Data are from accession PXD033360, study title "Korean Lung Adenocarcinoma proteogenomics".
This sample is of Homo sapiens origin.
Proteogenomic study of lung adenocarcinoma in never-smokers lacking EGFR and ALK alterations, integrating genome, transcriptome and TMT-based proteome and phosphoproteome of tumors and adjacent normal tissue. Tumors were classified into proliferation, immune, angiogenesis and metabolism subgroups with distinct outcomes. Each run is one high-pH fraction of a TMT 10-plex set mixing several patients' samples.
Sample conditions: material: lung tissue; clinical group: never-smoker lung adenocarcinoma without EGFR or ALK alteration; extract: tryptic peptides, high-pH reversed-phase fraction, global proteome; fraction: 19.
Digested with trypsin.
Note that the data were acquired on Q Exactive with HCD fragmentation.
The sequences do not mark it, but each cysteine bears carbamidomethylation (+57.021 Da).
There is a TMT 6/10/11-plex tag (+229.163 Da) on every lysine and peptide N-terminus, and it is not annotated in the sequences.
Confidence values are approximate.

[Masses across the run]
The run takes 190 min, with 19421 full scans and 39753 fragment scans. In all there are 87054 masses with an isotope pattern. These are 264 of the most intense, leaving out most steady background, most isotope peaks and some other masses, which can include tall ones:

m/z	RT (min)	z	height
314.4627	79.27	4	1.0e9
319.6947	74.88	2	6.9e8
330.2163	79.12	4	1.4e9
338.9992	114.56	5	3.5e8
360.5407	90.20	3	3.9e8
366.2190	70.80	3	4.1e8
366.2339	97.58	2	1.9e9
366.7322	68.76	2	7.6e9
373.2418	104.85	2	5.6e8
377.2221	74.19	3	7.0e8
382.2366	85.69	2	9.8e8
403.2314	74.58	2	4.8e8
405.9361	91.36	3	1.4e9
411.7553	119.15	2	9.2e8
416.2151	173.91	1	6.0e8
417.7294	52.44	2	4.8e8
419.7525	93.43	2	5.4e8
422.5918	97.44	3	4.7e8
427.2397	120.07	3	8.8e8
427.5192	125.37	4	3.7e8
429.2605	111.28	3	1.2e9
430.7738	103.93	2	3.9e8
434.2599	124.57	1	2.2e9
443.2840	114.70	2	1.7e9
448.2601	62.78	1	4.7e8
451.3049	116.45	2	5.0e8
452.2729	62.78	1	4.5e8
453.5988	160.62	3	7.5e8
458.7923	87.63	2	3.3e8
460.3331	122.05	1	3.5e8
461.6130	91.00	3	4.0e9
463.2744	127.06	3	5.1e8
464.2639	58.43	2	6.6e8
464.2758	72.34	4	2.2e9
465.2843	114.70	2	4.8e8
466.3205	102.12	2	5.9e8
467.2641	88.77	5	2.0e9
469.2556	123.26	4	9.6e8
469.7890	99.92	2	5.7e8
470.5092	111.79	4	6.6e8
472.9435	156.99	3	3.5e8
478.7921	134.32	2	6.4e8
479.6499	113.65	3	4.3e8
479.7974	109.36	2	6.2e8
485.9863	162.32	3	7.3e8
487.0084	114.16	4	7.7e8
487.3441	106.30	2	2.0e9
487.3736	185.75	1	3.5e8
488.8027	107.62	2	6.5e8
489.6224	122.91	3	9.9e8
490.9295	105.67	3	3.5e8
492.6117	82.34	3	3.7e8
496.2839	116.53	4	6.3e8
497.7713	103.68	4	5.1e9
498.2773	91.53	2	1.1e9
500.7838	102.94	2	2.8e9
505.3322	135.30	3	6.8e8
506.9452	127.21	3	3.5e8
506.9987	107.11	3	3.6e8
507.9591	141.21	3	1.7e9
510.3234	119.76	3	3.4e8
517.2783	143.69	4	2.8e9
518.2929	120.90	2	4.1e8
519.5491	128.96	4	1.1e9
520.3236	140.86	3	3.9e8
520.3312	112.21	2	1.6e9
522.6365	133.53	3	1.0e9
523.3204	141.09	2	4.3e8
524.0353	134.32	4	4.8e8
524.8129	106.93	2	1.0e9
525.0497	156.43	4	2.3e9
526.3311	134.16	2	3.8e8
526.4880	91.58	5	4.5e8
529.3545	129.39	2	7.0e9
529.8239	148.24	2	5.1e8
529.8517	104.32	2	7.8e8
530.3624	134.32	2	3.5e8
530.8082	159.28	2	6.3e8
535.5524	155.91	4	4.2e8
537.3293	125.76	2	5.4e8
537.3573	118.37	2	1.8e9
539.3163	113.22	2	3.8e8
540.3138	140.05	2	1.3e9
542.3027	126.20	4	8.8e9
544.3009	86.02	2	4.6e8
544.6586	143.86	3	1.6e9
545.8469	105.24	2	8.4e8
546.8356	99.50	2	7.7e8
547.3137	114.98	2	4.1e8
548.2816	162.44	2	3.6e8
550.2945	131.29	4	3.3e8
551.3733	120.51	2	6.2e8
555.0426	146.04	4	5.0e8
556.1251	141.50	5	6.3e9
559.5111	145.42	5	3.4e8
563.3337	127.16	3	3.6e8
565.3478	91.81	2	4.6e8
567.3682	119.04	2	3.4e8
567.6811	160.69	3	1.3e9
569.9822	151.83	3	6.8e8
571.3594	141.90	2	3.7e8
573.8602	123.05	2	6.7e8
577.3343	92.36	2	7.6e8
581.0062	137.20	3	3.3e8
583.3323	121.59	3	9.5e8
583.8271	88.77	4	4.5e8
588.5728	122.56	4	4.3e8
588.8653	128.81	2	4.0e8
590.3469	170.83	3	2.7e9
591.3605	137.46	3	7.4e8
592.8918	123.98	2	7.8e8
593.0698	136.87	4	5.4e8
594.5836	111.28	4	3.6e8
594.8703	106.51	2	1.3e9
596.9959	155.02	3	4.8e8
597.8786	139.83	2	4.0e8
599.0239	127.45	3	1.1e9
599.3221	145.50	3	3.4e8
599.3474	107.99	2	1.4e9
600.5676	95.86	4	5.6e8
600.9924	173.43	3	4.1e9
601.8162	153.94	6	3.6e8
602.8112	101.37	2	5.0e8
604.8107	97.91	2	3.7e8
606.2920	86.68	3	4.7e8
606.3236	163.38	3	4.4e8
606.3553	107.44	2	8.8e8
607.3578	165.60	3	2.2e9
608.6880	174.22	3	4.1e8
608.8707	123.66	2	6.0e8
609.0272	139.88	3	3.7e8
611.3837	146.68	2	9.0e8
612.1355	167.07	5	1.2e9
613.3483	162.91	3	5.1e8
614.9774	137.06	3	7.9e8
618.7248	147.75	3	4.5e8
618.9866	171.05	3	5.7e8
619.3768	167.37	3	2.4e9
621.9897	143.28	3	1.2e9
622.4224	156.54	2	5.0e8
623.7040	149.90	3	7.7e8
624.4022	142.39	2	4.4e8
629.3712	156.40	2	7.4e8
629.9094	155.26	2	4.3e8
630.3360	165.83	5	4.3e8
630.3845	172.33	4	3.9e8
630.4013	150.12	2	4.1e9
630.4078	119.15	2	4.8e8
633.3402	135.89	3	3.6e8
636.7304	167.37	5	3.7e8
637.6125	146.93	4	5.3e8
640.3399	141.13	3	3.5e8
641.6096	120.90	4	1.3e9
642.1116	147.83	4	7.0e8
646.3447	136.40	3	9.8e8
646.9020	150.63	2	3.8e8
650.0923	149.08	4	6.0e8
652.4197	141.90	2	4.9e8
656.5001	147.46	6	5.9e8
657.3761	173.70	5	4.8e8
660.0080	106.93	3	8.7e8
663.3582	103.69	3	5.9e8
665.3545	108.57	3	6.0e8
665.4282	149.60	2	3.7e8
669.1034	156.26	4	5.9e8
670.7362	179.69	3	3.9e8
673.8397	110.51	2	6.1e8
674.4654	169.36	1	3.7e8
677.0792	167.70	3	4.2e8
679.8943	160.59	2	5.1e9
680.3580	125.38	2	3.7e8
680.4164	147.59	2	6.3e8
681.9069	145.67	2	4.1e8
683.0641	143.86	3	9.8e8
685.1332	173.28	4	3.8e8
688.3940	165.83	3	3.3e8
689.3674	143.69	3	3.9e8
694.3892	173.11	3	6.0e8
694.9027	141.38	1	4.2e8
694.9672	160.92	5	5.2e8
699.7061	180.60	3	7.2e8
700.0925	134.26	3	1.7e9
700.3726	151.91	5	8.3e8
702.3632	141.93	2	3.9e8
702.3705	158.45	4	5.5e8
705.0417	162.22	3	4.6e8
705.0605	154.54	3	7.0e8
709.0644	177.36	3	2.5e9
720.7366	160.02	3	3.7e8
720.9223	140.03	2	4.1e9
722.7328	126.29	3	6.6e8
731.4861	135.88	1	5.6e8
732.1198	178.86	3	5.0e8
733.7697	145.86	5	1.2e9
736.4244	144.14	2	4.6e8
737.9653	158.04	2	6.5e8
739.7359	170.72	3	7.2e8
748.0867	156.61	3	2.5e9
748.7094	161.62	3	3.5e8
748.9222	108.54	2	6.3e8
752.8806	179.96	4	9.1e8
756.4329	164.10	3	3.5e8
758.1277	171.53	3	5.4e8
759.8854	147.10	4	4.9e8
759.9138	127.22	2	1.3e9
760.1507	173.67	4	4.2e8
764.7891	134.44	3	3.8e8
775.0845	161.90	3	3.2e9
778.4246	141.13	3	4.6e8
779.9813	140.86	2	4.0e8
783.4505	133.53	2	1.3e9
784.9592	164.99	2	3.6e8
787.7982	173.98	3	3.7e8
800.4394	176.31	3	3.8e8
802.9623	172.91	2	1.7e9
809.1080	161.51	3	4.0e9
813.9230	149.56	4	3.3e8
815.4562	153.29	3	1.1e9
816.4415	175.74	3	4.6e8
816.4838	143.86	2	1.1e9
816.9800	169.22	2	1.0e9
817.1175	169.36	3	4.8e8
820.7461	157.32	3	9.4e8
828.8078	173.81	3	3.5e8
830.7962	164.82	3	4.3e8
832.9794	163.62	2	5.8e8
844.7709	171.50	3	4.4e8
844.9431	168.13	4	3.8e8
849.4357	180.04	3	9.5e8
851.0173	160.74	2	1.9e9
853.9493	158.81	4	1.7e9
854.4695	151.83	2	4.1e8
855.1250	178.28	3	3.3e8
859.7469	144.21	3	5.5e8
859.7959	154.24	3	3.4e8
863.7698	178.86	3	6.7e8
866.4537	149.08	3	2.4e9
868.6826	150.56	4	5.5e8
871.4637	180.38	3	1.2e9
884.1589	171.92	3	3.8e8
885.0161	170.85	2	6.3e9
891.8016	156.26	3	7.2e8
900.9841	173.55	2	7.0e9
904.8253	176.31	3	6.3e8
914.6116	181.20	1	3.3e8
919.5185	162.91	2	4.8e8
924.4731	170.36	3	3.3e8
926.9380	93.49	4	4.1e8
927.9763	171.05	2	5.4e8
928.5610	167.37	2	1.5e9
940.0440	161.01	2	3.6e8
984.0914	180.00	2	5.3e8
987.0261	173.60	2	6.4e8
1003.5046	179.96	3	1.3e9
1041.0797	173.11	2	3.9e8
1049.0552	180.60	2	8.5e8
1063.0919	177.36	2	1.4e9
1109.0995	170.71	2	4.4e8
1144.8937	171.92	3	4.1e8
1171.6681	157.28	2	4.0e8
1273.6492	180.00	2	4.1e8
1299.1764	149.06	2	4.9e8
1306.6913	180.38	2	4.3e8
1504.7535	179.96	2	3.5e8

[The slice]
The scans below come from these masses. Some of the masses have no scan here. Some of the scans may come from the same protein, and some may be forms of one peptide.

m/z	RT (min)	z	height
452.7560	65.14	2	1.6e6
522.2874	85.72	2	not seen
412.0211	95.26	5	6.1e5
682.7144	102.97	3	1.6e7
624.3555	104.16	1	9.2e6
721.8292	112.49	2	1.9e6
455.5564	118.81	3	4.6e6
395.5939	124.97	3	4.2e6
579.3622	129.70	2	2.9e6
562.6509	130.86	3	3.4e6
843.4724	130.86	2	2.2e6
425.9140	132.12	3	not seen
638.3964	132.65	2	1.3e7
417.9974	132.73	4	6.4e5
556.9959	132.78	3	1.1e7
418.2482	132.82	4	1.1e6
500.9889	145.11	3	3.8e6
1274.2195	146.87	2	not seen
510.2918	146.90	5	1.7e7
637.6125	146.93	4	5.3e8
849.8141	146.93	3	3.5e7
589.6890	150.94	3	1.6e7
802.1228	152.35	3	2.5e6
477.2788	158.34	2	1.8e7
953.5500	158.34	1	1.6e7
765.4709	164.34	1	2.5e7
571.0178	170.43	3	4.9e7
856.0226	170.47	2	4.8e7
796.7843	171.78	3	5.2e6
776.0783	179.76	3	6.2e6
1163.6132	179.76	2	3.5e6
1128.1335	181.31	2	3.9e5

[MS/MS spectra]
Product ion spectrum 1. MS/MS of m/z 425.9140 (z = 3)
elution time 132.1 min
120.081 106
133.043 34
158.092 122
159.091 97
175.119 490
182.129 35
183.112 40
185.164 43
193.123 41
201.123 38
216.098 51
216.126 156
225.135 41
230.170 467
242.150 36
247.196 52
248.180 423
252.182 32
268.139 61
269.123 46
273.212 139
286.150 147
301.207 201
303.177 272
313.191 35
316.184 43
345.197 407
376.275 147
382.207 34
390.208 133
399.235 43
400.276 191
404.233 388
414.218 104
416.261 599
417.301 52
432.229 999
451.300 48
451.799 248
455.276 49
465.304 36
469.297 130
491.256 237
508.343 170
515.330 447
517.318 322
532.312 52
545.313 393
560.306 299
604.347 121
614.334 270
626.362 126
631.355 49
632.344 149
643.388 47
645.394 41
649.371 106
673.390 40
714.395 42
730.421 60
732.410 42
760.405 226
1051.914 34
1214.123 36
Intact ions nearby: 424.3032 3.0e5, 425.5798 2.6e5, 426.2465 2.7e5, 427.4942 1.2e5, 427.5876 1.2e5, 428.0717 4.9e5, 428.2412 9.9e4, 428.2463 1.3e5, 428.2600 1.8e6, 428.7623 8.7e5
Explained peaks: 158.092 (y1-NH3), 175.119 (y1), 183.112 (int SL-H2O), 201.123 (int SL), 216.098 (int SQ), 230.170 (whole tag), 242.150 (int LQ), 286.150 (y2-NH3), 303.177 (y2), 345.197 (b1), 399.235 (y3-NH3), 404.233 (a2), 414.218 (b2-H2O), 416.261 (y3), 432.229 (b2), 515.330 (y4), 517.318 (a3), 545.313 (b3), 604.347 (a4), 614.334 (b4-H2O), 626.362 (y5-NH3), 632.344 (b4), 643.388 (y5), 730.421 (y6), 732.410 (a5), 760.405 (b5)
First choice: DSLSQVLQR with an M+1 precursor
Reliability: 99%
Protein: Biogenesis of lysosome-related organelles complex 1 subunit 5 (BLOC1S5, Q8TDH9)

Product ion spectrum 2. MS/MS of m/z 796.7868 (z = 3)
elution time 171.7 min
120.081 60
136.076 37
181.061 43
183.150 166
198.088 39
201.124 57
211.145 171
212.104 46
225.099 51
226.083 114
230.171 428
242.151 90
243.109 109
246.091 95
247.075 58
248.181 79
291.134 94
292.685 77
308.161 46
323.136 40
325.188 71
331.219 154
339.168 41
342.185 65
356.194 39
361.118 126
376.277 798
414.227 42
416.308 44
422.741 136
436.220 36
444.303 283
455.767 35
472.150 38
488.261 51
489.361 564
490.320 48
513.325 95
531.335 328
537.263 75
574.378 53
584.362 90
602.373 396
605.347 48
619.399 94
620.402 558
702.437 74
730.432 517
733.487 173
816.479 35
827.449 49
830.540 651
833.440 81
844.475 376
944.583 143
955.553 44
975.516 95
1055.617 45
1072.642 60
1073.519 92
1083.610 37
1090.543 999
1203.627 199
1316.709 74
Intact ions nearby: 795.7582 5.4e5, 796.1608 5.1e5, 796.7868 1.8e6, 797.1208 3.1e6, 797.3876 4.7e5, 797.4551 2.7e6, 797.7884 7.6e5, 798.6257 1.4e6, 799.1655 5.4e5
Explained peaks: 183.150 (int PL-CO), 201.124 (int IS), 211.145 (int PL), 212.104 (int NP), 230.171 (whole tag), 242.151 (int LQ), 243.109 (int QN), 246.091 (int NM), 247.075 (int MD), 325.188 (int NPL), 331.219 (b1), 342.185 (int PLM), 356.194 (int LQN), 361.118 (int NMD), 376.277 (y1), 416.308 (a2), 444.303 (b2), 489.361 (y2), 513.325 (b3-H2O), 531.335 (b3), 574.378 (a4), 584.362 (b4-H2O), 602.373 (b4), 620.402 (y3), 702.437 (a5), 730.432 (b5), 733.487 (y4), 816.479 (a6), 827.449 (b6-NH3), 830.540 (y5), 844.475 (b6), 944.583 (y6), 975.516 (b7), 1055.617 (y7-NH3), 1072.642 (y7), 1073.519 (b8-NH3), 1090.543 (b8), 1203.627 (b9), 1316.709 (b10)
First choice: TISAQNMDILQNPLMIK
Reliability: 99%
Protein: Alpha-N-acetylgalactosaminidase (NAGA, P17050)

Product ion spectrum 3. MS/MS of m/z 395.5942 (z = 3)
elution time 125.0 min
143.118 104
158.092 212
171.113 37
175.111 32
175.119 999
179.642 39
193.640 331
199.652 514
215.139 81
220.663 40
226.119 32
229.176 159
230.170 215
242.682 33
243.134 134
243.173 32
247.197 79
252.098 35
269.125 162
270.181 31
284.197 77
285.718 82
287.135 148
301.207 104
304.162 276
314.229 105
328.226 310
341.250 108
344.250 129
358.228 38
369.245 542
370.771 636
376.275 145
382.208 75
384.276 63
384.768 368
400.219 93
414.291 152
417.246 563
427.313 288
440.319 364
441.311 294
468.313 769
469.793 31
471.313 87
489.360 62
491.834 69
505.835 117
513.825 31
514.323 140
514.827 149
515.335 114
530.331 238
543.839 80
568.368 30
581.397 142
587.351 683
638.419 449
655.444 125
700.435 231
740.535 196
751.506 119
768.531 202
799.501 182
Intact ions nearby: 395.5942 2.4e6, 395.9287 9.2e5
Explained peaks: 143.118 (int LG-CO), 158.092 (y1-NH3), 171.113 (int LG), 175.119 (y1), 193.640 (b1 2+), 215.139 (int LE-CO), 230.170 (whole tag), 243.134 (int LE), 243.173 (b2 2+), 270.181 (int VLG), 284.197 (int LGL), 287.135 (y2-NH3), 304.162 (y2), 328.226 (b4 2+), 384.768 (b5 2+), 400.219 (y3-NH3), 417.246 (y3), 441.311 (b6 2+), 468.313 (b2-NH3), 505.835 (b7 2+), 530.331 (y4), 581.397 (b3-NH3), 587.351 (y5), 638.419 (b4-NH3), 655.444 (b4), 700.435 (y6), 740.535 (a5), 751.506 (b5-NH3), 768.531 (b5), 799.501 (y7)
First choice: RVLGLLER
Reliability: 99%
Protein: Nondiscriminating glutamyl-tRNA synthetase EARS2, mitochondrial (EARS2, Q5JPH6)

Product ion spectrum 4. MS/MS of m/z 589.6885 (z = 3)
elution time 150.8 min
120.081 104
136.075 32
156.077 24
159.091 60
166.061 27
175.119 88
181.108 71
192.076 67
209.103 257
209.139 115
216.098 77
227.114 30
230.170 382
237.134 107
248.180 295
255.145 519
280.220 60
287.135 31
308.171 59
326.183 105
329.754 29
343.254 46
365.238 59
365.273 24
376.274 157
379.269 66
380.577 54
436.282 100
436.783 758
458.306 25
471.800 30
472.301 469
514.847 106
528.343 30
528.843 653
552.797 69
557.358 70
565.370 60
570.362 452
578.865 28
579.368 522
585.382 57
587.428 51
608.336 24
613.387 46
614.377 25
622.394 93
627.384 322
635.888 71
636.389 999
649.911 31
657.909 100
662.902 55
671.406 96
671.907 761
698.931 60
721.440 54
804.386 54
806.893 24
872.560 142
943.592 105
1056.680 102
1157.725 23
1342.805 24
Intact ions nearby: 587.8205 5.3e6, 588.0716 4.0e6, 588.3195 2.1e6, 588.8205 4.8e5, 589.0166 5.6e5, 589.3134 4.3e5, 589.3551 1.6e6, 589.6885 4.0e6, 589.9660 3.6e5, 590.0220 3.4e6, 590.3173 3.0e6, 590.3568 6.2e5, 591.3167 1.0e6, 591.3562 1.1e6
Explained peaks: 181.108 (int AH-CO), 209.103 (int AH), 216.098 (int TN), 230.170 (whole tag), 237.134 (y2-H2O), 255.145 (y2), 287.135 (int TNA), 308.171 (y3-H2O), 326.183 (y3), 379.269 (b3 2+), 436.783 (b4 2+), 472.301 (b5 2+), 528.843 (b6 2+), 570.362 (b7-H2O 2+), 579.368 (b7 2+), 587.428 (b1), 627.384 (b8-H2O 2+), 636.389 (b8 2+), 662.902 (b9-H2O 2+), 671.907 (b9 2+), 721.440 (b10 2+), 872.560 (b4), 943.592 (b5), 1056.680 (b6), 1157.725 (b7), 1342.805 (b9)
First choice: KVADALTNAVAHV
Reliability: 99%
Protein: Hemoglobin subunit alpha (HBA1, P69905) (or a close relative)

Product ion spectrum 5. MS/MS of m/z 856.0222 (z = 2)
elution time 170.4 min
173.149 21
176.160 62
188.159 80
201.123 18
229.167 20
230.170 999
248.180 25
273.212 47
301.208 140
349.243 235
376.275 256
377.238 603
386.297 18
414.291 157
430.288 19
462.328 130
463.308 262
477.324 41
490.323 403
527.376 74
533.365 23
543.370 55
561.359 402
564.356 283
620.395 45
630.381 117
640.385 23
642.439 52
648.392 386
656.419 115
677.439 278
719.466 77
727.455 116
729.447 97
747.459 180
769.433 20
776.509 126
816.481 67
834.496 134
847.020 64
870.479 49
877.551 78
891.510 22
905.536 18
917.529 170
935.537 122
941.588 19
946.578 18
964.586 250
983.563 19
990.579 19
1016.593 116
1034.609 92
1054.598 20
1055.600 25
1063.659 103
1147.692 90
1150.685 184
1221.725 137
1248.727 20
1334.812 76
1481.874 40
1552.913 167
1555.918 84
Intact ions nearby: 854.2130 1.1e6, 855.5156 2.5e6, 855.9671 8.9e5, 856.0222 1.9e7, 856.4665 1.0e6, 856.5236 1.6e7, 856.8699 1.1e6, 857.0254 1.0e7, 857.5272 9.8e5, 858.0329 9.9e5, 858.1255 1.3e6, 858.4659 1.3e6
Explained peaks: 201.123 (int TV), 230.170 (whole tag), 349.243 (a1), 376.275 (y1), 377.238 (b1), 462.328 (a2), 463.308 (y2), 490.323 (b2), 533.365 (a3), 561.359 (b3), 564.356 (y3), 620.395 (a4), 630.381 (b4-H2O), 648.392 (b4), 677.439 (y4), 719.466 (a5), 729.447 (b5-H2O), 747.459 (b5), 776.509 (y5), 816.481 (b6-H2O), 834.496 (b6), 847.020 (p-H2O 2+), 877.551 (y6), 917.529 (b7-H2O), 935.537 (b7), 946.578 (y7-H2O), 964.586 (y7), 1016.593 (b8-H2O), 1034.609 (b8), 1063.659 (y8), 1147.692 (b9), 1150.685 (y9), 1221.725 (y10), 1334.812 (y11)
First choice: FLASVSTVLTSK
Reliability: 99%
Protein: Hemoglobin subunit alpha (HBA1, P69905) (or a close relative)

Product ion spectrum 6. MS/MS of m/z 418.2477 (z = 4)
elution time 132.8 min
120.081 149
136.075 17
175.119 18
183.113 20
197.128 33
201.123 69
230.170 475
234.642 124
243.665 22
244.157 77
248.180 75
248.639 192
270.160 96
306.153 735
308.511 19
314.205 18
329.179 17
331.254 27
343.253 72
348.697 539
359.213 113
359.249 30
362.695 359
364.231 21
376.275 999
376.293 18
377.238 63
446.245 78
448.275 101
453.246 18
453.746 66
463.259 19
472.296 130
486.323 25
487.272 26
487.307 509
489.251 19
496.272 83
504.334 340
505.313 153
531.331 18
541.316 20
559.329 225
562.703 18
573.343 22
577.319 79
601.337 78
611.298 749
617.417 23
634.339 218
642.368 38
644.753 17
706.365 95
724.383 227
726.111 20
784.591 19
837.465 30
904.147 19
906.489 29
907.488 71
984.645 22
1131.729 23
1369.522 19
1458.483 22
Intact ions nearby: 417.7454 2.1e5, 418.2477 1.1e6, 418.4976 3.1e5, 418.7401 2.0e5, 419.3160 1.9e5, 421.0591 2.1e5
Explained peaks: 183.113 (int LS-H2O), 201.123 (int LS), 230.170 (whole tag), 244.157 (y2-NH3 2+), 248.639 (b2 2+), 306.153 (b3 2+), 314.205 (int ILS), 329.179 (int LSQ), 359.213 (b1), 359.249 (y1-NH3), 362.695 (b4 2+), 376.275 (y1), 453.746 (b6-H2O 2+), 486.323 (y2-H2O), 487.307 (y2-NH3), 496.272 (b2), 504.334 (y2), 611.298 (b3), 617.417 (y3), 706.365 (b4-H2O), 724.383 (b4), 837.465 (b5), 906.489 (b6-H2O), 907.488 (b6-H2O M+1)
First choice: EHDILSQLQK with an M+1 precursor
Reliability: 99%
Protein: Protein mono-ADP-ribosyltransferase PARP9 (PARP9, Q8IXQ6)

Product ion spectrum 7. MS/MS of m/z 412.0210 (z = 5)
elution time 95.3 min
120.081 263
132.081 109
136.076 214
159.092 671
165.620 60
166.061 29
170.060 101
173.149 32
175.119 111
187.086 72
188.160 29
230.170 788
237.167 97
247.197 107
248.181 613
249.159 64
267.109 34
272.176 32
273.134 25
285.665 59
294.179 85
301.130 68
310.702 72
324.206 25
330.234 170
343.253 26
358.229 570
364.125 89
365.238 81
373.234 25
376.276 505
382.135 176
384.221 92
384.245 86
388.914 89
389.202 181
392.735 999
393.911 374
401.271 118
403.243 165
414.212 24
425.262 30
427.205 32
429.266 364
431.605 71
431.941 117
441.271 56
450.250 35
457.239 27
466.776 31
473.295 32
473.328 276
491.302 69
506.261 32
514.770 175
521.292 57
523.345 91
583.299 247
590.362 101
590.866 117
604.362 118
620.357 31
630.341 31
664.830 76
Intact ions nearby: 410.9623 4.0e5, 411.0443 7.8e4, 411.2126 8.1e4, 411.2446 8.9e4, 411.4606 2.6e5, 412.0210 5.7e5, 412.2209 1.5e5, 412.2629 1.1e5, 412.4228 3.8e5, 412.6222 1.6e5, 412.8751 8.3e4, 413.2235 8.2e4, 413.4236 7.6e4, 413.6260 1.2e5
Explained peaks: 136.076 (imm Y), 159.092 (imm W), 230.170 (whole tag), 267.109 (int HE), 273.134 (int YH-CO), 301.130 (int YH), 324.206 (y3 2+), 330.234 (a1), 358.229 (b1), 364.125 (int HED-H2O), 376.276 (y1), 382.135 (int HED), 384.221 (y4-NH3 2+), 389.202 (y7 3+), 392.735 (y4 2+), 401.271 (a2), 414.212 (int LYH), 429.266 (b2), 450.250 (y5 2+), 473.295 (y2-H2O), 491.302 (y2), 506.261 (b6-NH3 2+), 583.299 (y7 2+), 664.830 (y8 2+)
First choice: QAWLYHEDHRDK
Reliability: 99%
Protein: Stabilin-1 (STAB1, Q9NY15)

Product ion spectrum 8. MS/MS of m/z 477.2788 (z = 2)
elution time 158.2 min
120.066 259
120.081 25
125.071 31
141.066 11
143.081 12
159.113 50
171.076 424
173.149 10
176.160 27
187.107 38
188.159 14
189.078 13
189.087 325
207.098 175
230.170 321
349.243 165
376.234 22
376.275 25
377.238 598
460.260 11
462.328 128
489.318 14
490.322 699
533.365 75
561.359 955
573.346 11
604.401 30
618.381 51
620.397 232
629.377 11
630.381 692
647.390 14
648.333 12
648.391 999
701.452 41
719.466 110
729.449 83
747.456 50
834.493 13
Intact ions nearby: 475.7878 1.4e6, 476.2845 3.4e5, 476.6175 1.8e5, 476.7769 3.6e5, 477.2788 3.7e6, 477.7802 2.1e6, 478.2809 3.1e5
Against scan 5, this peptide measures about 757.49 Da lighter. Recurring here: scan 5's b1, b2, b3, b4, b5 and b6. Moved by the same mass: scan 5's y6 to 120.066 (y1 here), y7 to 207.098 (y2 here).
Explained peaks: 120.066 (y1), 120.081 (imm F), 159.113 (int SV-CO), 187.107 (int SV), 189.087 (y2-H2O), 207.098 (y2), 230.170 (whole tag), 349.243 (a1), 377.238 (b1), 462.328 (a2), 490.322 (b2), 533.365 (a3), 561.359 (b3), 620.397 (a4), 630.381 (b4-H2O), 648.391 (b4), 719.466 (a5), 729.449 (b5-H2O), 747.456 (b5), 834.493 (b6)
First choice: FLASVST
Reliability: 99%
Protein: Hemoglobin subunit alpha (HBA1, P69905) (or a close relative)

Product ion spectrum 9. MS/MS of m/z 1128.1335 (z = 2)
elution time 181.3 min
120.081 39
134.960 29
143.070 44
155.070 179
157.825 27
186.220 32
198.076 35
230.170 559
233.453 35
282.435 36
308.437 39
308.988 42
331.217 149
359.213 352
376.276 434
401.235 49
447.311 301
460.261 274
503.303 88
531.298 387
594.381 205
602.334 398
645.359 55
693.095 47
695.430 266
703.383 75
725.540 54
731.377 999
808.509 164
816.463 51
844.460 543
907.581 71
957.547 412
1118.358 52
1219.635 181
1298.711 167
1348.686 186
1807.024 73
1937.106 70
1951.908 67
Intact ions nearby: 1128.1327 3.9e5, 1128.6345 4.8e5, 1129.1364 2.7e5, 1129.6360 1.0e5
Explained peaks: 120.081 (imm F), 230.170 (whole tag), 331.217 (a1), 359.213 (b1), 376.276 (y1), 447.311 (y2), 460.261 (b2), 503.303 (a3), 531.298 (b3), 594.381 (y3), 602.334 (b4), 695.430 (y4), 703.383 (a5), 731.377 (b5), 808.509 (y5), 816.463 (a6), 844.460 (b6), 907.581 (y6), 957.547 (b7), 1219.635 (b9), 1298.711 (y9), 1348.686 (b10)
First choice: ETAAEILFDEVLTFAK
Reliability: 99%
Protein: Protein mono-ADP-ribosyltransferase PARP9 (PARP9, Q8IXQ6)

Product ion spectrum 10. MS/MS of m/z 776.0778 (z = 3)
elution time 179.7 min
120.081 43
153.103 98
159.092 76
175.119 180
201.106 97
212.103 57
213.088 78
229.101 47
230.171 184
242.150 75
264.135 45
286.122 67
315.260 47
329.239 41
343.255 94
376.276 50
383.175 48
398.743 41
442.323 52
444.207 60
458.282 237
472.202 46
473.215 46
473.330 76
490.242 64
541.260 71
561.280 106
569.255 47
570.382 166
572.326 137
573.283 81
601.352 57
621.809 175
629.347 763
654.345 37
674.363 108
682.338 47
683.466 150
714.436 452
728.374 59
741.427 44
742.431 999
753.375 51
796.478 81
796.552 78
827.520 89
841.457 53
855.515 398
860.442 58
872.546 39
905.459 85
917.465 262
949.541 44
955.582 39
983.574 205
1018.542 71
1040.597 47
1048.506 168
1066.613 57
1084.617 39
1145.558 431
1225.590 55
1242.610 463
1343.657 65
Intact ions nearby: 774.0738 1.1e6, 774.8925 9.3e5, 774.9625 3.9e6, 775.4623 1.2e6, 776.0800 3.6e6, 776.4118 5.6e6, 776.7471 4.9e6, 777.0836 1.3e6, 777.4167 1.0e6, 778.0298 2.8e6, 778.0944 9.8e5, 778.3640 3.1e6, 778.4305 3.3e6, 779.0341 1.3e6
Explained peaks: 159.092 (imm W), 175.119 (y1), 201.106 (int PM-CO), 229.101 (int PM), 230.171 (whole tag), 242.150 (int LQ), 286.122 (int PMG), 315.260 (a1), 343.255 (b1), 383.175 (int PPMG), 458.282 (b2), 472.202 (int PMGW), 473.215 (y3-NH3), 490.242 (y3), 561.280 (y4), 569.255 (int PPMGW), 572.326 (b3), 573.283 (y9 2+), 601.352 (a4), 621.809 (y10 2+), 629.347 (b4), 674.363 (y5), 682.338 (int PPMGWL), 714.436 (a5), 742.431 (b5), 827.520 (a6), 855.515 (b6), 860.442 (y6), 917.465 (y7), 955.582 (a7), 983.574 (b7), 1048.506 (y8), 1066.613 (b8-H2O), 1084.617 (b8), 1145.558 (y9), 1225.590 (y10-NH3), 1242.610 (y10), 1343.657 (y11)
First choice: LDNGLLQTPPMGWLAWER
Reliability: 99%
Protein: Alpha-N-acetylgalactosaminidase (NAGA, P17050)

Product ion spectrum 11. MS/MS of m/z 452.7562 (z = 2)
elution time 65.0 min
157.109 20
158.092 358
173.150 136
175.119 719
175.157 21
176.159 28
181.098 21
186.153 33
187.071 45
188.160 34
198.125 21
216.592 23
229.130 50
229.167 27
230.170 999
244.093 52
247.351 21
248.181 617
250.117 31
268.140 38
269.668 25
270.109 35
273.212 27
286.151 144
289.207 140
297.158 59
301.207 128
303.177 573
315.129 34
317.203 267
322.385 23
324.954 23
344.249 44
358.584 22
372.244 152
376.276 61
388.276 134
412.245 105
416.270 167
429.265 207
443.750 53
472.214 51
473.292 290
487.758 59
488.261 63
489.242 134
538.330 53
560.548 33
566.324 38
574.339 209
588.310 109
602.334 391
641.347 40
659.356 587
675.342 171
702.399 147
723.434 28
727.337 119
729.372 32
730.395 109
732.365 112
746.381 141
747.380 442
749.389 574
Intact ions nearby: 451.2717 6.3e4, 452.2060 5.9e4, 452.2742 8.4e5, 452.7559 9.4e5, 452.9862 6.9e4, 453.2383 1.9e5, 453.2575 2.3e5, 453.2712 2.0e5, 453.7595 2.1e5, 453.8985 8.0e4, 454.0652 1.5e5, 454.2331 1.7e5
Explained peaks: 157.109 (y1-H2O), 158.092 (y1-NH3), 175.119 (y1), 187.071 (int GE), 229.130 (y2-NH3), 230.170 (whole tag), 244.093 (int GEG), 286.151 (y3-NH3), 289.207 (a1), 303.177 (y3), 315.129 (int GEGA), 317.203 (b1), 388.276 (a2), 416.270 (b2), 443.750 (p-H2O 2+), 472.214 (y5-NH3), 473.292 (b3), 489.242 (y5), 574.339 (a4), 588.310 (y6), 602.334 (b4), 641.347 (b5-H2O), 659.356 (b5), 702.399 (a6), 730.395 (b6)
First choice: SVGEGAR
Reliability: 99%
Protein: Protein Wnt-2b (WNT2B, Q93097)

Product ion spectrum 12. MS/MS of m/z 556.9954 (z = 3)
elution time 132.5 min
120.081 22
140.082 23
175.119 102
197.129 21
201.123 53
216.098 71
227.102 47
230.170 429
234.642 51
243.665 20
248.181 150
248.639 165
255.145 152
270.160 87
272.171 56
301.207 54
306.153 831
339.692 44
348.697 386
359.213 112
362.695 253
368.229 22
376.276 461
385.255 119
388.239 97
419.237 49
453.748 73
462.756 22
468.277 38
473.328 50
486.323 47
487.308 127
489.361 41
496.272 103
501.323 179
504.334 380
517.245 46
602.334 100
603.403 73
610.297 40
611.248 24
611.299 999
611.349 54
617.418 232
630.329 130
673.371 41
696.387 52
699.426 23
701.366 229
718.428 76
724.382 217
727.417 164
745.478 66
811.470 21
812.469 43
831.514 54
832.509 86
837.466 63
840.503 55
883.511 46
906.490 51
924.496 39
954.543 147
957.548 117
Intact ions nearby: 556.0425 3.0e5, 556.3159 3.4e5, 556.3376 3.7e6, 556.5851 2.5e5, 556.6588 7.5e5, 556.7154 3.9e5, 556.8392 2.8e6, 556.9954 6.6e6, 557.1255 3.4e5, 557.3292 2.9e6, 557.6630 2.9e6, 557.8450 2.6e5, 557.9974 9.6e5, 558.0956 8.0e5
Explained peaks: 201.123 (int LS), 216.098 (int SQ), 230.170 (whole tag), 248.639 (b2 2+), 306.153 (b3 2+), 359.213 (b1), 362.695 (b4 2+), 376.276 (y1), 419.237 (b5 2+), 453.748 (b6-H2O 2+), 462.756 (b6 2+), 468.277 (a2), 486.323 (y2-H2O), 487.308 (y2-NH3), 496.272 (b2), 504.334 (y2), 611.299 (b3), 617.418 (y3), 696.387 (a4), 724.382 (b4), 745.478 (y4), 832.509 (y5), 837.466 (b5), 906.490 (b6-H2O), 924.496 (b6)
First choice: EHDILSQLQK
Reliability: 99%
Protein: Protein mono-ADP-ribosyltransferase PARP9 (PARP9, Q8IXQ6)

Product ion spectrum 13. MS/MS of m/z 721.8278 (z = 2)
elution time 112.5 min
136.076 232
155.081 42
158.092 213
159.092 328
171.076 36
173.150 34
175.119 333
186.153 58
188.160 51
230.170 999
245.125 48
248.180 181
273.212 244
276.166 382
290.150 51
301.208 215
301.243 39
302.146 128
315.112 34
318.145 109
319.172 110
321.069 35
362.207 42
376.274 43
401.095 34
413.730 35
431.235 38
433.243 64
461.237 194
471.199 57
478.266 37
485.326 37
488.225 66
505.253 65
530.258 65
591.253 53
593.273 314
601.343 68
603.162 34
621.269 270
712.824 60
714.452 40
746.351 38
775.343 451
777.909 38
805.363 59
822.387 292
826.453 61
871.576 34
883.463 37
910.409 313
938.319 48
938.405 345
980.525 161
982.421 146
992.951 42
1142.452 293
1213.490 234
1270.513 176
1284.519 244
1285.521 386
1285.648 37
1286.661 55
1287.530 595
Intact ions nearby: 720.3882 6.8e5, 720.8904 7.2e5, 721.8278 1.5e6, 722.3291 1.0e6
Explained peaks: 136.076 (imm Y), 155.081 (int PG), 158.092 (y1-NH3), 159.092 (imm W), 175.119 (y1), 230.170 (whole tag), 245.125 (y2-NH3), 273.212 (a1), 301.208 (b1), 302.146 (y3-NH3), 315.112 (int CPG), 318.145 (int PGY), 319.172 (y3), 321.069 (int CC), 433.243 (a2), 461.237 (b2), 488.225 (y4-NH3), 505.253 (y4), 593.273 (a3), 621.269 (b3), 712.824 (p-H2O 2+), 775.343 (b5), 805.363 (y7-NH3), 822.387 (y7), 910.409 (a6), 938.405 (b6), 982.421 (y8), 1142.452 (y9)
First choice: ACCPGYWGSR
Reliability: 99%
Protein: Stabilin-1 (STAB1, Q9NY15)

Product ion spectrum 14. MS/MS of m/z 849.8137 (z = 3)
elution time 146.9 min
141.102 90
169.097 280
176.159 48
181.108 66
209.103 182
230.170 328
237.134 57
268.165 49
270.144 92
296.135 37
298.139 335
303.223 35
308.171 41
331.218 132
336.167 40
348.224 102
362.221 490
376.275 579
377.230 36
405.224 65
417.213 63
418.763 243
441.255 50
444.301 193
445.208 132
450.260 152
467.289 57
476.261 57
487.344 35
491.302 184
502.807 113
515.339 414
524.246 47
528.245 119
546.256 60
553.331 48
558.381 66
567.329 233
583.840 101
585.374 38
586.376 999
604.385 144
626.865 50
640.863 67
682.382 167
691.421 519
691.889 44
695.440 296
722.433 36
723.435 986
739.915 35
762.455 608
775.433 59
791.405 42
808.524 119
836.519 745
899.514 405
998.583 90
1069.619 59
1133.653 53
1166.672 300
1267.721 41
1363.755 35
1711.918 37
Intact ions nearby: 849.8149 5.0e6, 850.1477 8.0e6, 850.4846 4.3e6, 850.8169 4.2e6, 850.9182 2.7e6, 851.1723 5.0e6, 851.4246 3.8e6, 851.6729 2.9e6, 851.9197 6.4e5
Explained peaks: 141.102 (int PA-CO), 169.097 (int PA), 181.108 (int AH-CO), 209.103 (int AH), 230.170 (whole tag), 237.134 (int VH), 268.165 (int PAV), 270.144 (int TPA), 296.135 (int HAS), 298.139 (int PAE), 303.223 (a1), 308.171 (int AVH), 331.218 (b1), 362.221 (b5 2+), 376.275 (y1), 405.224 (int PAVH), 417.213 (int FTPA), 418.763 (b6 2+), 441.255 (y6-H2O 2+), 444.301 (b2), 445.208 (int PAEF), 450.260 (y6 2+), 467.289 (b7 2+), 476.261 (int PAVHA), 487.344 (a3), 491.302 (y2), 502.807 (b8 2+), 515.339 (b3), 546.256 (int PAEFT), 558.381 (a4), 567.329 (b9 2+), 583.840 (y9 2+), 586.376 (b4), 604.385 (y3), 640.863 (b10 2+), 682.382 (b11-H2O 2+), 691.421 (y4), 695.440 (a5), 723.435 (b5), 739.915 (b12 2+), 762.455 (y5), 775.433 (b13 2+), 808.524 (a6), 836.519 (b6), 899.514 (y6), 998.583 (y7), 1069.619 (y8), 1133.653 (b9), 1166.672 (y9), 1267.721 (y10), 1363.755 (b11-H2O), 1711.918 (y14)
First choice: TLAAHLPAEFTPAVHASLDK
Reliability: 99%
Protein: Hemoglobin subunit alpha (HBA1, P69905) (or a close relative)

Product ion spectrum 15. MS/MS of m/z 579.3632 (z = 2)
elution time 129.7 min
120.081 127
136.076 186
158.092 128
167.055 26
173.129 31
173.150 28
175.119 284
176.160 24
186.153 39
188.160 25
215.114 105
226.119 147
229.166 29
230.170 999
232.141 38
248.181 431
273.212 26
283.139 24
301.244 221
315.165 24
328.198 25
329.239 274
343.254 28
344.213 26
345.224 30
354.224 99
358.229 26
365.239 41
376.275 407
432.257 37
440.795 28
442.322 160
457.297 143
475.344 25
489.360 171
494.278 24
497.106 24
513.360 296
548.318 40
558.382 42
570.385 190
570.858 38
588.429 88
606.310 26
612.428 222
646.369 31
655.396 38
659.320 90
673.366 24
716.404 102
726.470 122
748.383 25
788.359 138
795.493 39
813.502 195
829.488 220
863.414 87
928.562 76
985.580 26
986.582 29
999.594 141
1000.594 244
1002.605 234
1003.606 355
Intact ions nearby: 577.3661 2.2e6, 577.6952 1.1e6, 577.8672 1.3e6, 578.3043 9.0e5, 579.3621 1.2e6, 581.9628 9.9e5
Explained peaks: 158.092 (y1-NH3), 175.119 (y1), 215.114 (y2-NH3), 230.170 (whole tag), 232.141 (y2), 301.244 (a1), 315.165 (int NSI), 328.198 (y3-NH3), 329.239 (b1), 345.224 (y3), 432.257 (y4), 442.322 (b2), 513.360 (b3), 612.428 (b4), 716.404 (y7), 726.470 (b5), 795.493 (b6-H2O), 813.502 (b6), 829.488 (y8)
First choice: VLAVNSIGR
Reliability: 99%
Protein: Receptor-type tyrosine-protein phosphatase F (PTPRF, P10586)

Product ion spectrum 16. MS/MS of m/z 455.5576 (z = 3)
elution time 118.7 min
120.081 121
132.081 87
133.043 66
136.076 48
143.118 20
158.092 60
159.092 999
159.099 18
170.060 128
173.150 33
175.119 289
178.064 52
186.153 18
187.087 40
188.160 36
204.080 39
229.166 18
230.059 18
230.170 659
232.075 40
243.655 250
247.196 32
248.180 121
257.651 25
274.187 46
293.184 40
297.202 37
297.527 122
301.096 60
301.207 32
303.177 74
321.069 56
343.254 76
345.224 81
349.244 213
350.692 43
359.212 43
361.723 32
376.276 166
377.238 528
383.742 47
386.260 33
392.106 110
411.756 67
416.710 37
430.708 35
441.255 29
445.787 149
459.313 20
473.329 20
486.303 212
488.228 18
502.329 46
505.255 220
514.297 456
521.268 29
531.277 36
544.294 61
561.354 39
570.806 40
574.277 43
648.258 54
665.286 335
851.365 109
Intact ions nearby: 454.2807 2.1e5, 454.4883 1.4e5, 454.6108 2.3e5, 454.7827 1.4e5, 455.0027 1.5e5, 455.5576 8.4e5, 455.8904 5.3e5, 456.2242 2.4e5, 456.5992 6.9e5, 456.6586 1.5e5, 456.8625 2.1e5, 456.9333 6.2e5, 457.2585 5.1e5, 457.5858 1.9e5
Explained peaks: 120.081 (imm F), 133.043 (imm C(cam)), 158.092 (y1-NH3), 159.092 (imm W), 175.119 (y1), 204.080 (int CA-CO), 230.170 (whole tag), 232.075 (int CA), 257.651 (b2 2+), 274.187 (y2), 321.069 (int CC), 345.224 (y3), 349.244 (a1), 350.692 (b3 2+), 377.238 (b1), 392.106 (int CCA), 430.708 (b4 2+), 486.303 (a2), 488.228 (y4-NH3), 505.255 (y4), 514.297 (b2), 648.258 (y5-NH3), 665.286 (y5), 851.365 (y6)
First choice: FHWCCAVR
Reliability: 99%
Protein: Protein Wnt-2b (WNT2B, Q93097) (or a close relative)

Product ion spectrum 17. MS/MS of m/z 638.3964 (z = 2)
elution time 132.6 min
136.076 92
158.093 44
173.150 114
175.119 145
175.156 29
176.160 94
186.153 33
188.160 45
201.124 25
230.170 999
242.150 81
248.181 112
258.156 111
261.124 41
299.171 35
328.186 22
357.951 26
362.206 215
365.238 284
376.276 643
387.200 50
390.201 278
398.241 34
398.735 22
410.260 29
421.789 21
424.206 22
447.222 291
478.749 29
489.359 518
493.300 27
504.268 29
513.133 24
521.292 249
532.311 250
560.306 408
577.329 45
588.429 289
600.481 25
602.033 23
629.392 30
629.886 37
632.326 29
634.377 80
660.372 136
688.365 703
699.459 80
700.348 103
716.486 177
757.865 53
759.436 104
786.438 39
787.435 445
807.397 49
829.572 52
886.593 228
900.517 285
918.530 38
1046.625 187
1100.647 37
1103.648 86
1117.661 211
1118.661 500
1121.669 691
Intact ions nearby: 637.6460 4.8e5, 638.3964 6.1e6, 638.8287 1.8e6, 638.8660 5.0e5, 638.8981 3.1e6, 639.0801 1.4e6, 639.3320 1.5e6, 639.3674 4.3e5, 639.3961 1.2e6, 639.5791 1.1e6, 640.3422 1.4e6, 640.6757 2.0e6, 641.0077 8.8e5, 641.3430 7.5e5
Explained peaks: 230.170 (whole tag), 242.150 (int LQ), 299.171 (int GLQ), 362.206 (a1), 376.276 (y1), 390.201 (b1), 398.241 (int GLQV), 447.222 (b2), 489.359 (y2), 532.311 (a3), 560.306 (b3), 588.429 (y3), 629.392 (p-H2O 2+), 629.886 (p-NH3 2+), 660.372 (a4), 688.365 (b4), 699.459 (y4-NH3), 716.486 (y4), 759.436 (a5), 787.435 (b5), 829.572 (y5), 886.593 (y6), 900.517 (b6)
First choice: CGLQVLK
Reliability: 99%
Protein: Protein mono-ADP-ribosyltransferase PARP9 (PARP9, Q8IXQ6)

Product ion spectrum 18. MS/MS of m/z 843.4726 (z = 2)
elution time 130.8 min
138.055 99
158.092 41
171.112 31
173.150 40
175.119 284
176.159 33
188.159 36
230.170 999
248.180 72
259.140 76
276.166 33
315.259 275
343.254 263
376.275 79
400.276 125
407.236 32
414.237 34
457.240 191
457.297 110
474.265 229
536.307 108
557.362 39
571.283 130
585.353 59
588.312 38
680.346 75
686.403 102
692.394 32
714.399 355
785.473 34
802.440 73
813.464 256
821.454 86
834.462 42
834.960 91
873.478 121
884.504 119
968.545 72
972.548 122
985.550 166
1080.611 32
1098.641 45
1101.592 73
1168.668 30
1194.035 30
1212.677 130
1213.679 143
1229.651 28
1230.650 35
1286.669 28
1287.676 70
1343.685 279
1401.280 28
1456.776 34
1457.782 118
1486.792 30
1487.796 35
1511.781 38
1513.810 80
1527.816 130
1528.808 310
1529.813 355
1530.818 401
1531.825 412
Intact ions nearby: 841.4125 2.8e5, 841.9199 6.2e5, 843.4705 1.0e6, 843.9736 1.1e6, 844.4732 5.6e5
Explained peaks: 158.092 (y1-NH3), 171.112 (int VA), 175.119 (y1), 230.170 (whole tag), 259.140 (y2-NH3), 276.166 (y2), 315.259 (a1), 343.254 (b1), 400.276 (b2), 457.240 (y4-NH3), 457.297 (b3), 474.265 (y4), 557.362 (a4), 571.283 (y5-NH3), 585.353 (b4), 588.312 (y5), 686.403 (a5), 714.399 (b5), 785.473 (a6), 802.440 (y7), 813.464 (b6), 834.462 (p-H2O 2+), 834.960 (p-NH3 2+), 873.478 (y8), 884.504 (b7), 972.548 (y9), 985.550 (b8), 1098.641 (b9), 1101.592 (y10), 1212.677 (b10), 1213.679 (b10 M+1), 1229.651 (y11), 1230.650 (y11 M+1), 1286.669 (y12), 1343.685 (y13)
First choice: LGGQEVATLNPTTR
Reliability: 99%
Protein: Stabilin-1 (STAB1, Q9NY15)

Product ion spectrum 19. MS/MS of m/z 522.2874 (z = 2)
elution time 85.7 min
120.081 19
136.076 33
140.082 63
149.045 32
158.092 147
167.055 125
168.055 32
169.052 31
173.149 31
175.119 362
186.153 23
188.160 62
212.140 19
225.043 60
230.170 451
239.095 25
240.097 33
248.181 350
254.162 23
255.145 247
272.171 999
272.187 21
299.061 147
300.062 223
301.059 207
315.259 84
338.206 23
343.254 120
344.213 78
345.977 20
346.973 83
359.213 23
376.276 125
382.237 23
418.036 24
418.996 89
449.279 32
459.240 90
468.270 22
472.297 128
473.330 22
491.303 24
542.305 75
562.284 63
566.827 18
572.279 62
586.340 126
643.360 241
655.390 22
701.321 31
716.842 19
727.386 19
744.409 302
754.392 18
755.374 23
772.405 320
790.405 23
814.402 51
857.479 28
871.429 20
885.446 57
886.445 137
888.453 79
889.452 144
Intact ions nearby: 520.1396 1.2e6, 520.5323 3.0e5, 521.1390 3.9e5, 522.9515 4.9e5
Explained peaks: 158.092 (y1-NH3), 175.119 (y1), 230.170 (whole tag), 254.162 (y2-H2O), 255.145 (y2-NH3), 272.171 (y2), 315.259 (a1), 343.254 (b1), 472.297 (b2), 572.279 (y5), 586.340 (b3), 643.360 (b4), 701.321 (y6), 744.409 (a5), 754.392 (b5-H2O), 755.374 (b5-NH3), 772.405 (b5)
First choice: LENGEPR
Reliability: 98%
Protein: Receptor-type tyrosine-protein phosphatase F (PTPRF, P10586)

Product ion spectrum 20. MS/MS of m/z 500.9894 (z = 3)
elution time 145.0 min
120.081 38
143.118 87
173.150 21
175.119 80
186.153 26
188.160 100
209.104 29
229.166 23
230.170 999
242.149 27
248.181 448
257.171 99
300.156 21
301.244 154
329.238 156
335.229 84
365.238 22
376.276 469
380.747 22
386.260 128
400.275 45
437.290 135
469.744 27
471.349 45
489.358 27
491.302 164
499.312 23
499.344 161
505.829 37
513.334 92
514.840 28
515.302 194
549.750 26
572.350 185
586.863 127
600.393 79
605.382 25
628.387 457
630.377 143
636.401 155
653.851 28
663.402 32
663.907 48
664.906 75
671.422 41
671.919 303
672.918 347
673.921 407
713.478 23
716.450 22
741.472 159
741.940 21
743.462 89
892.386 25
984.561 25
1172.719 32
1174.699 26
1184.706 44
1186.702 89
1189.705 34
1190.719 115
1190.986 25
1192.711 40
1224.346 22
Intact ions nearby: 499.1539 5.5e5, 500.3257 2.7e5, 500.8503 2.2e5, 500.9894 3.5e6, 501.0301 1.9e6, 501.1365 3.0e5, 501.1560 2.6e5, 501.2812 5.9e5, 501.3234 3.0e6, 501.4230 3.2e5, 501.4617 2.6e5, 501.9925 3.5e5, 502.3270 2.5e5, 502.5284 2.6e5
Explained peaks: 230.170 (whole tag), 300.156 (int GLE), 301.244 (a1), 329.238 (b1), 376.276 (y1), 380.747 (y4 2+), 386.260 (b2), 437.290 (y5 2+), 471.349 (a3), 491.302 (y2), 499.344 (b3), 505.829 (b7 2+), 586.863 (y8 2+), 600.393 (a4), 628.387 (b4), 630.377 (y3-NH3), 713.478 (a5), 741.472 (b5), 743.462 (y4-NH3), 1172.719 (y8)
First choice: VGLELLRDK
Reliability: 99%
Protein: Stabilin-1 (STAB1, Q9NY15)

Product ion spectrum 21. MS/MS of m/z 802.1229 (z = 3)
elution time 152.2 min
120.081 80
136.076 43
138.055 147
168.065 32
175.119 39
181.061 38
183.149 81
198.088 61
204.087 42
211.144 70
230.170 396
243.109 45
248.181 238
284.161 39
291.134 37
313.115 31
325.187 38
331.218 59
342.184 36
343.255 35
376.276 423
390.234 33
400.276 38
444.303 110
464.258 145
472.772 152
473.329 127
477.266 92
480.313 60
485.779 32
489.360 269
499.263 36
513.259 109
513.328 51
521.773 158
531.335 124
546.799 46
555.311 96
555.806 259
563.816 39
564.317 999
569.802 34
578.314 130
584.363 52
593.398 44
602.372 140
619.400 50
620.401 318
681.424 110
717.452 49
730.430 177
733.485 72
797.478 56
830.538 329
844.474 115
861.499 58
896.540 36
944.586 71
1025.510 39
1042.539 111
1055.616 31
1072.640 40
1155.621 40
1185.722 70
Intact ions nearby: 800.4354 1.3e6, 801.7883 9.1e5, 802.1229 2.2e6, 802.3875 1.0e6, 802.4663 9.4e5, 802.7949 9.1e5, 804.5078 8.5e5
Against scan 2, this peptide measures about 16.01 Da heavier. Shared peaks include scan 2's b6, y1, y2, y3, y4, y5, y6 and y7.
Explained peaks: 230.170 (whole tag), 325.187 (int NPL), 331.218 (b1), 342.184 (int PLM), 376.276 (y1), 444.303 (b2), 489.360 (y2), 513.328 (b3-H2O), 531.335 (b3), 584.363 (b4-H2O), 602.372 (b4), 620.401 (y3), 730.430 (b5), 733.485 (y4), 830.538 (y5), 844.474 (b6), 944.586 (y6), 1042.539 (b8-CH4SO), 1055.616 (y7-NH3), 1072.640 (y7), 1155.621 (b9-CH4SO), 1185.722 (y8)
First choice: TISAQNM(ox)DILQNPLMIK
Reliability: 90%
Protein: Alpha-N-acetylgalactosaminidase (NAGA, P17050)

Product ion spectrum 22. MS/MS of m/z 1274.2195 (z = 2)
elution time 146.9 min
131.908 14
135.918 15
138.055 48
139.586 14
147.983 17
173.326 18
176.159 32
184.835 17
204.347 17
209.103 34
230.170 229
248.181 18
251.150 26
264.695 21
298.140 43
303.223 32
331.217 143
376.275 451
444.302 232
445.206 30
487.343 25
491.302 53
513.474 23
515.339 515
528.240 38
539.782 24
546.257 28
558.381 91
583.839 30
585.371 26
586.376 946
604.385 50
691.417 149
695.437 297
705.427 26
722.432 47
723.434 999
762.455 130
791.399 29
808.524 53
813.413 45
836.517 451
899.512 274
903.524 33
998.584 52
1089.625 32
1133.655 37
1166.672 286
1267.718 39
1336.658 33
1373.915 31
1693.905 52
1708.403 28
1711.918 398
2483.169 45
Same neutral mass as scan 14, at another charge and at about the same time. Recurring here: that scan's y3, y4, y5, y6, y7, y9, y10 and y14.
Explained peaks: 209.103 (int AH), 230.170 (whole tag), 251.150 (int HL), 298.140 (int PAE), 303.223 (a1), 331.217 (b1), 376.275 (y1), 444.302 (b2), 445.206 (int PAEF), 487.343 (a3), 491.302 (y2), 515.339 (b3), 546.257 (int PAEFT), 558.381 (a4), 586.376 (b4), 604.385 (y3), 691.417 (y4), 695.437 (a5), 705.427 (b5-H2O), 723.434 (b5), 762.455 (y5), 808.524 (a6), 836.517 (b6), 899.512 (y6), 998.584 (y7), 1133.655 (b9), 1166.672 (y9), 1267.718 (y10), 1693.905 (y14-H2O), 1711.918 (y14)
First choice: TLAAHLPAEFTPAVHASLDK
Reliability: 99%
Protein: Hemoglobin subunit alpha (HBA1, P69905) (or a close relative)

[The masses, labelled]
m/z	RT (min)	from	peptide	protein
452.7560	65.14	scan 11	SVGEGAR	WNT2B
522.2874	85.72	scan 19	LENGEPR	PTPRF
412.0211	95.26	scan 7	QAWLYHEDHRDK	STAB1
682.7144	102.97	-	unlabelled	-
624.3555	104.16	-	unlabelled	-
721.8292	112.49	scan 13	ACCPGYWGSR	STAB1
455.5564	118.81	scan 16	FHWCCAVR	WNT2B (or a close relative)
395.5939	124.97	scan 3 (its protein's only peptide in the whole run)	RVLGLLER	EARS2 (rests on one peptide)
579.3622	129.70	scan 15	VLAVNSIGR	PTPRF
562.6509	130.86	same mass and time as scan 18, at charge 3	LGGQEVATLNPTTR	STAB1
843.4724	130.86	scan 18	LGGQEVATLNPTTR	STAB1
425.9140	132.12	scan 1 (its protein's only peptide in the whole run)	DSLSQVLQR with an M+1 precursor	BLOC1S5 (rests on one peptide)
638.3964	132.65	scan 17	CGLQVLK	PARP9
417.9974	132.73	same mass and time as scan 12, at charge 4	EHDILSQLQK	PARP9
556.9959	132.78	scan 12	EHDILSQLQK	PARP9
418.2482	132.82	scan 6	EHDILSQLQK with an M+1 precursor	PARP9
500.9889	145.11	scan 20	VGLELLRDK	STAB1
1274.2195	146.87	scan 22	TLAAHLPAEFTPAVHASLDK	HBA1 (or a close relative)
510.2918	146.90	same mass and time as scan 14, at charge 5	TLAAHLPAEFTPAVHASLDK	HBA1 (or a close relative)
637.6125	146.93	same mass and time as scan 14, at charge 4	TLAAHLPAEFTPAVHASLDK	HBA1 (or a close relative)
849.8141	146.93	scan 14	TLAAHLPAEFTPAVHASLDK	HBA1 (or a close relative)
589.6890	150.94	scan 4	KVADALTNAVAHV	HBA1 (or a close relative)
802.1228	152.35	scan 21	TISAQNM(ox)DILQNPLMIK	NAGA
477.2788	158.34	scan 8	FLASVST	HBA1 (or a close relative)
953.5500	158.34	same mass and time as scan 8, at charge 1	FLASVST	HBA1 (or a close relative)
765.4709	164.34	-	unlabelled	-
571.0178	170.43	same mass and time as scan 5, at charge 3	FLASVSTVLTSK	HBA1 (or a close relative)
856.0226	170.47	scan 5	FLASVSTVLTSK	HBA1 (or a close relative)
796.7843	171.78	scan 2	TISAQNMDILQNPLMIK	NAGA
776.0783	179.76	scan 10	LDNGLLQTPPMGWLAWER	NAGA
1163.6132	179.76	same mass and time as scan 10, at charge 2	LDNGLLQTPPMGWLAWER	NAGA
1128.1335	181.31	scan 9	ETAAEILFDEVLTFAK	PARP9

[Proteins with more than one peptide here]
- Scans 2, 10 and 21: 2 peptides of Alpha-N-acetylgalactosaminidase (NAGA, P17050). These scans cover residues 18-35 and 288-304 of its 411 residues.
- Scans 4, 5, 8, 14 and 22: 4 peptides of Hemoglobin subunit alpha (HBA1, P69905). These scans cover residues 62-74 and 109-140 of its 142 residues.
- Scans 6, 9, 12 and 17: 3 peptides of Protein mono-ADP-ribosyltransferase PARP9 (PARP9, Q8IXQ6). These scans cover residues 440-455, 558-567 and 664-670 of its 854 residues.
- Scans 7, 13, 18 and 20: 4 peptides of Stabilin-1 (STAB1, Q9NY15). These scans cover residues 99-108, 1069-1082, 1585-1593 and 1779-1790 of its 2570 residues.
- Scans 11 and 16: 2 peptides of Protein Wnt-2b (WNT2B, Q93097). These scans cover residues 95-101 and 359-366 of its 391 residues. 1 of the peptides could also come from a close relative.
- Scans 15 and 19: 2 peptides of Receptor-type tyrosine-protein phosphatase F (PTPRF, P10586). These scans cover residues 389-397 and 751-757 of its 1907 residues.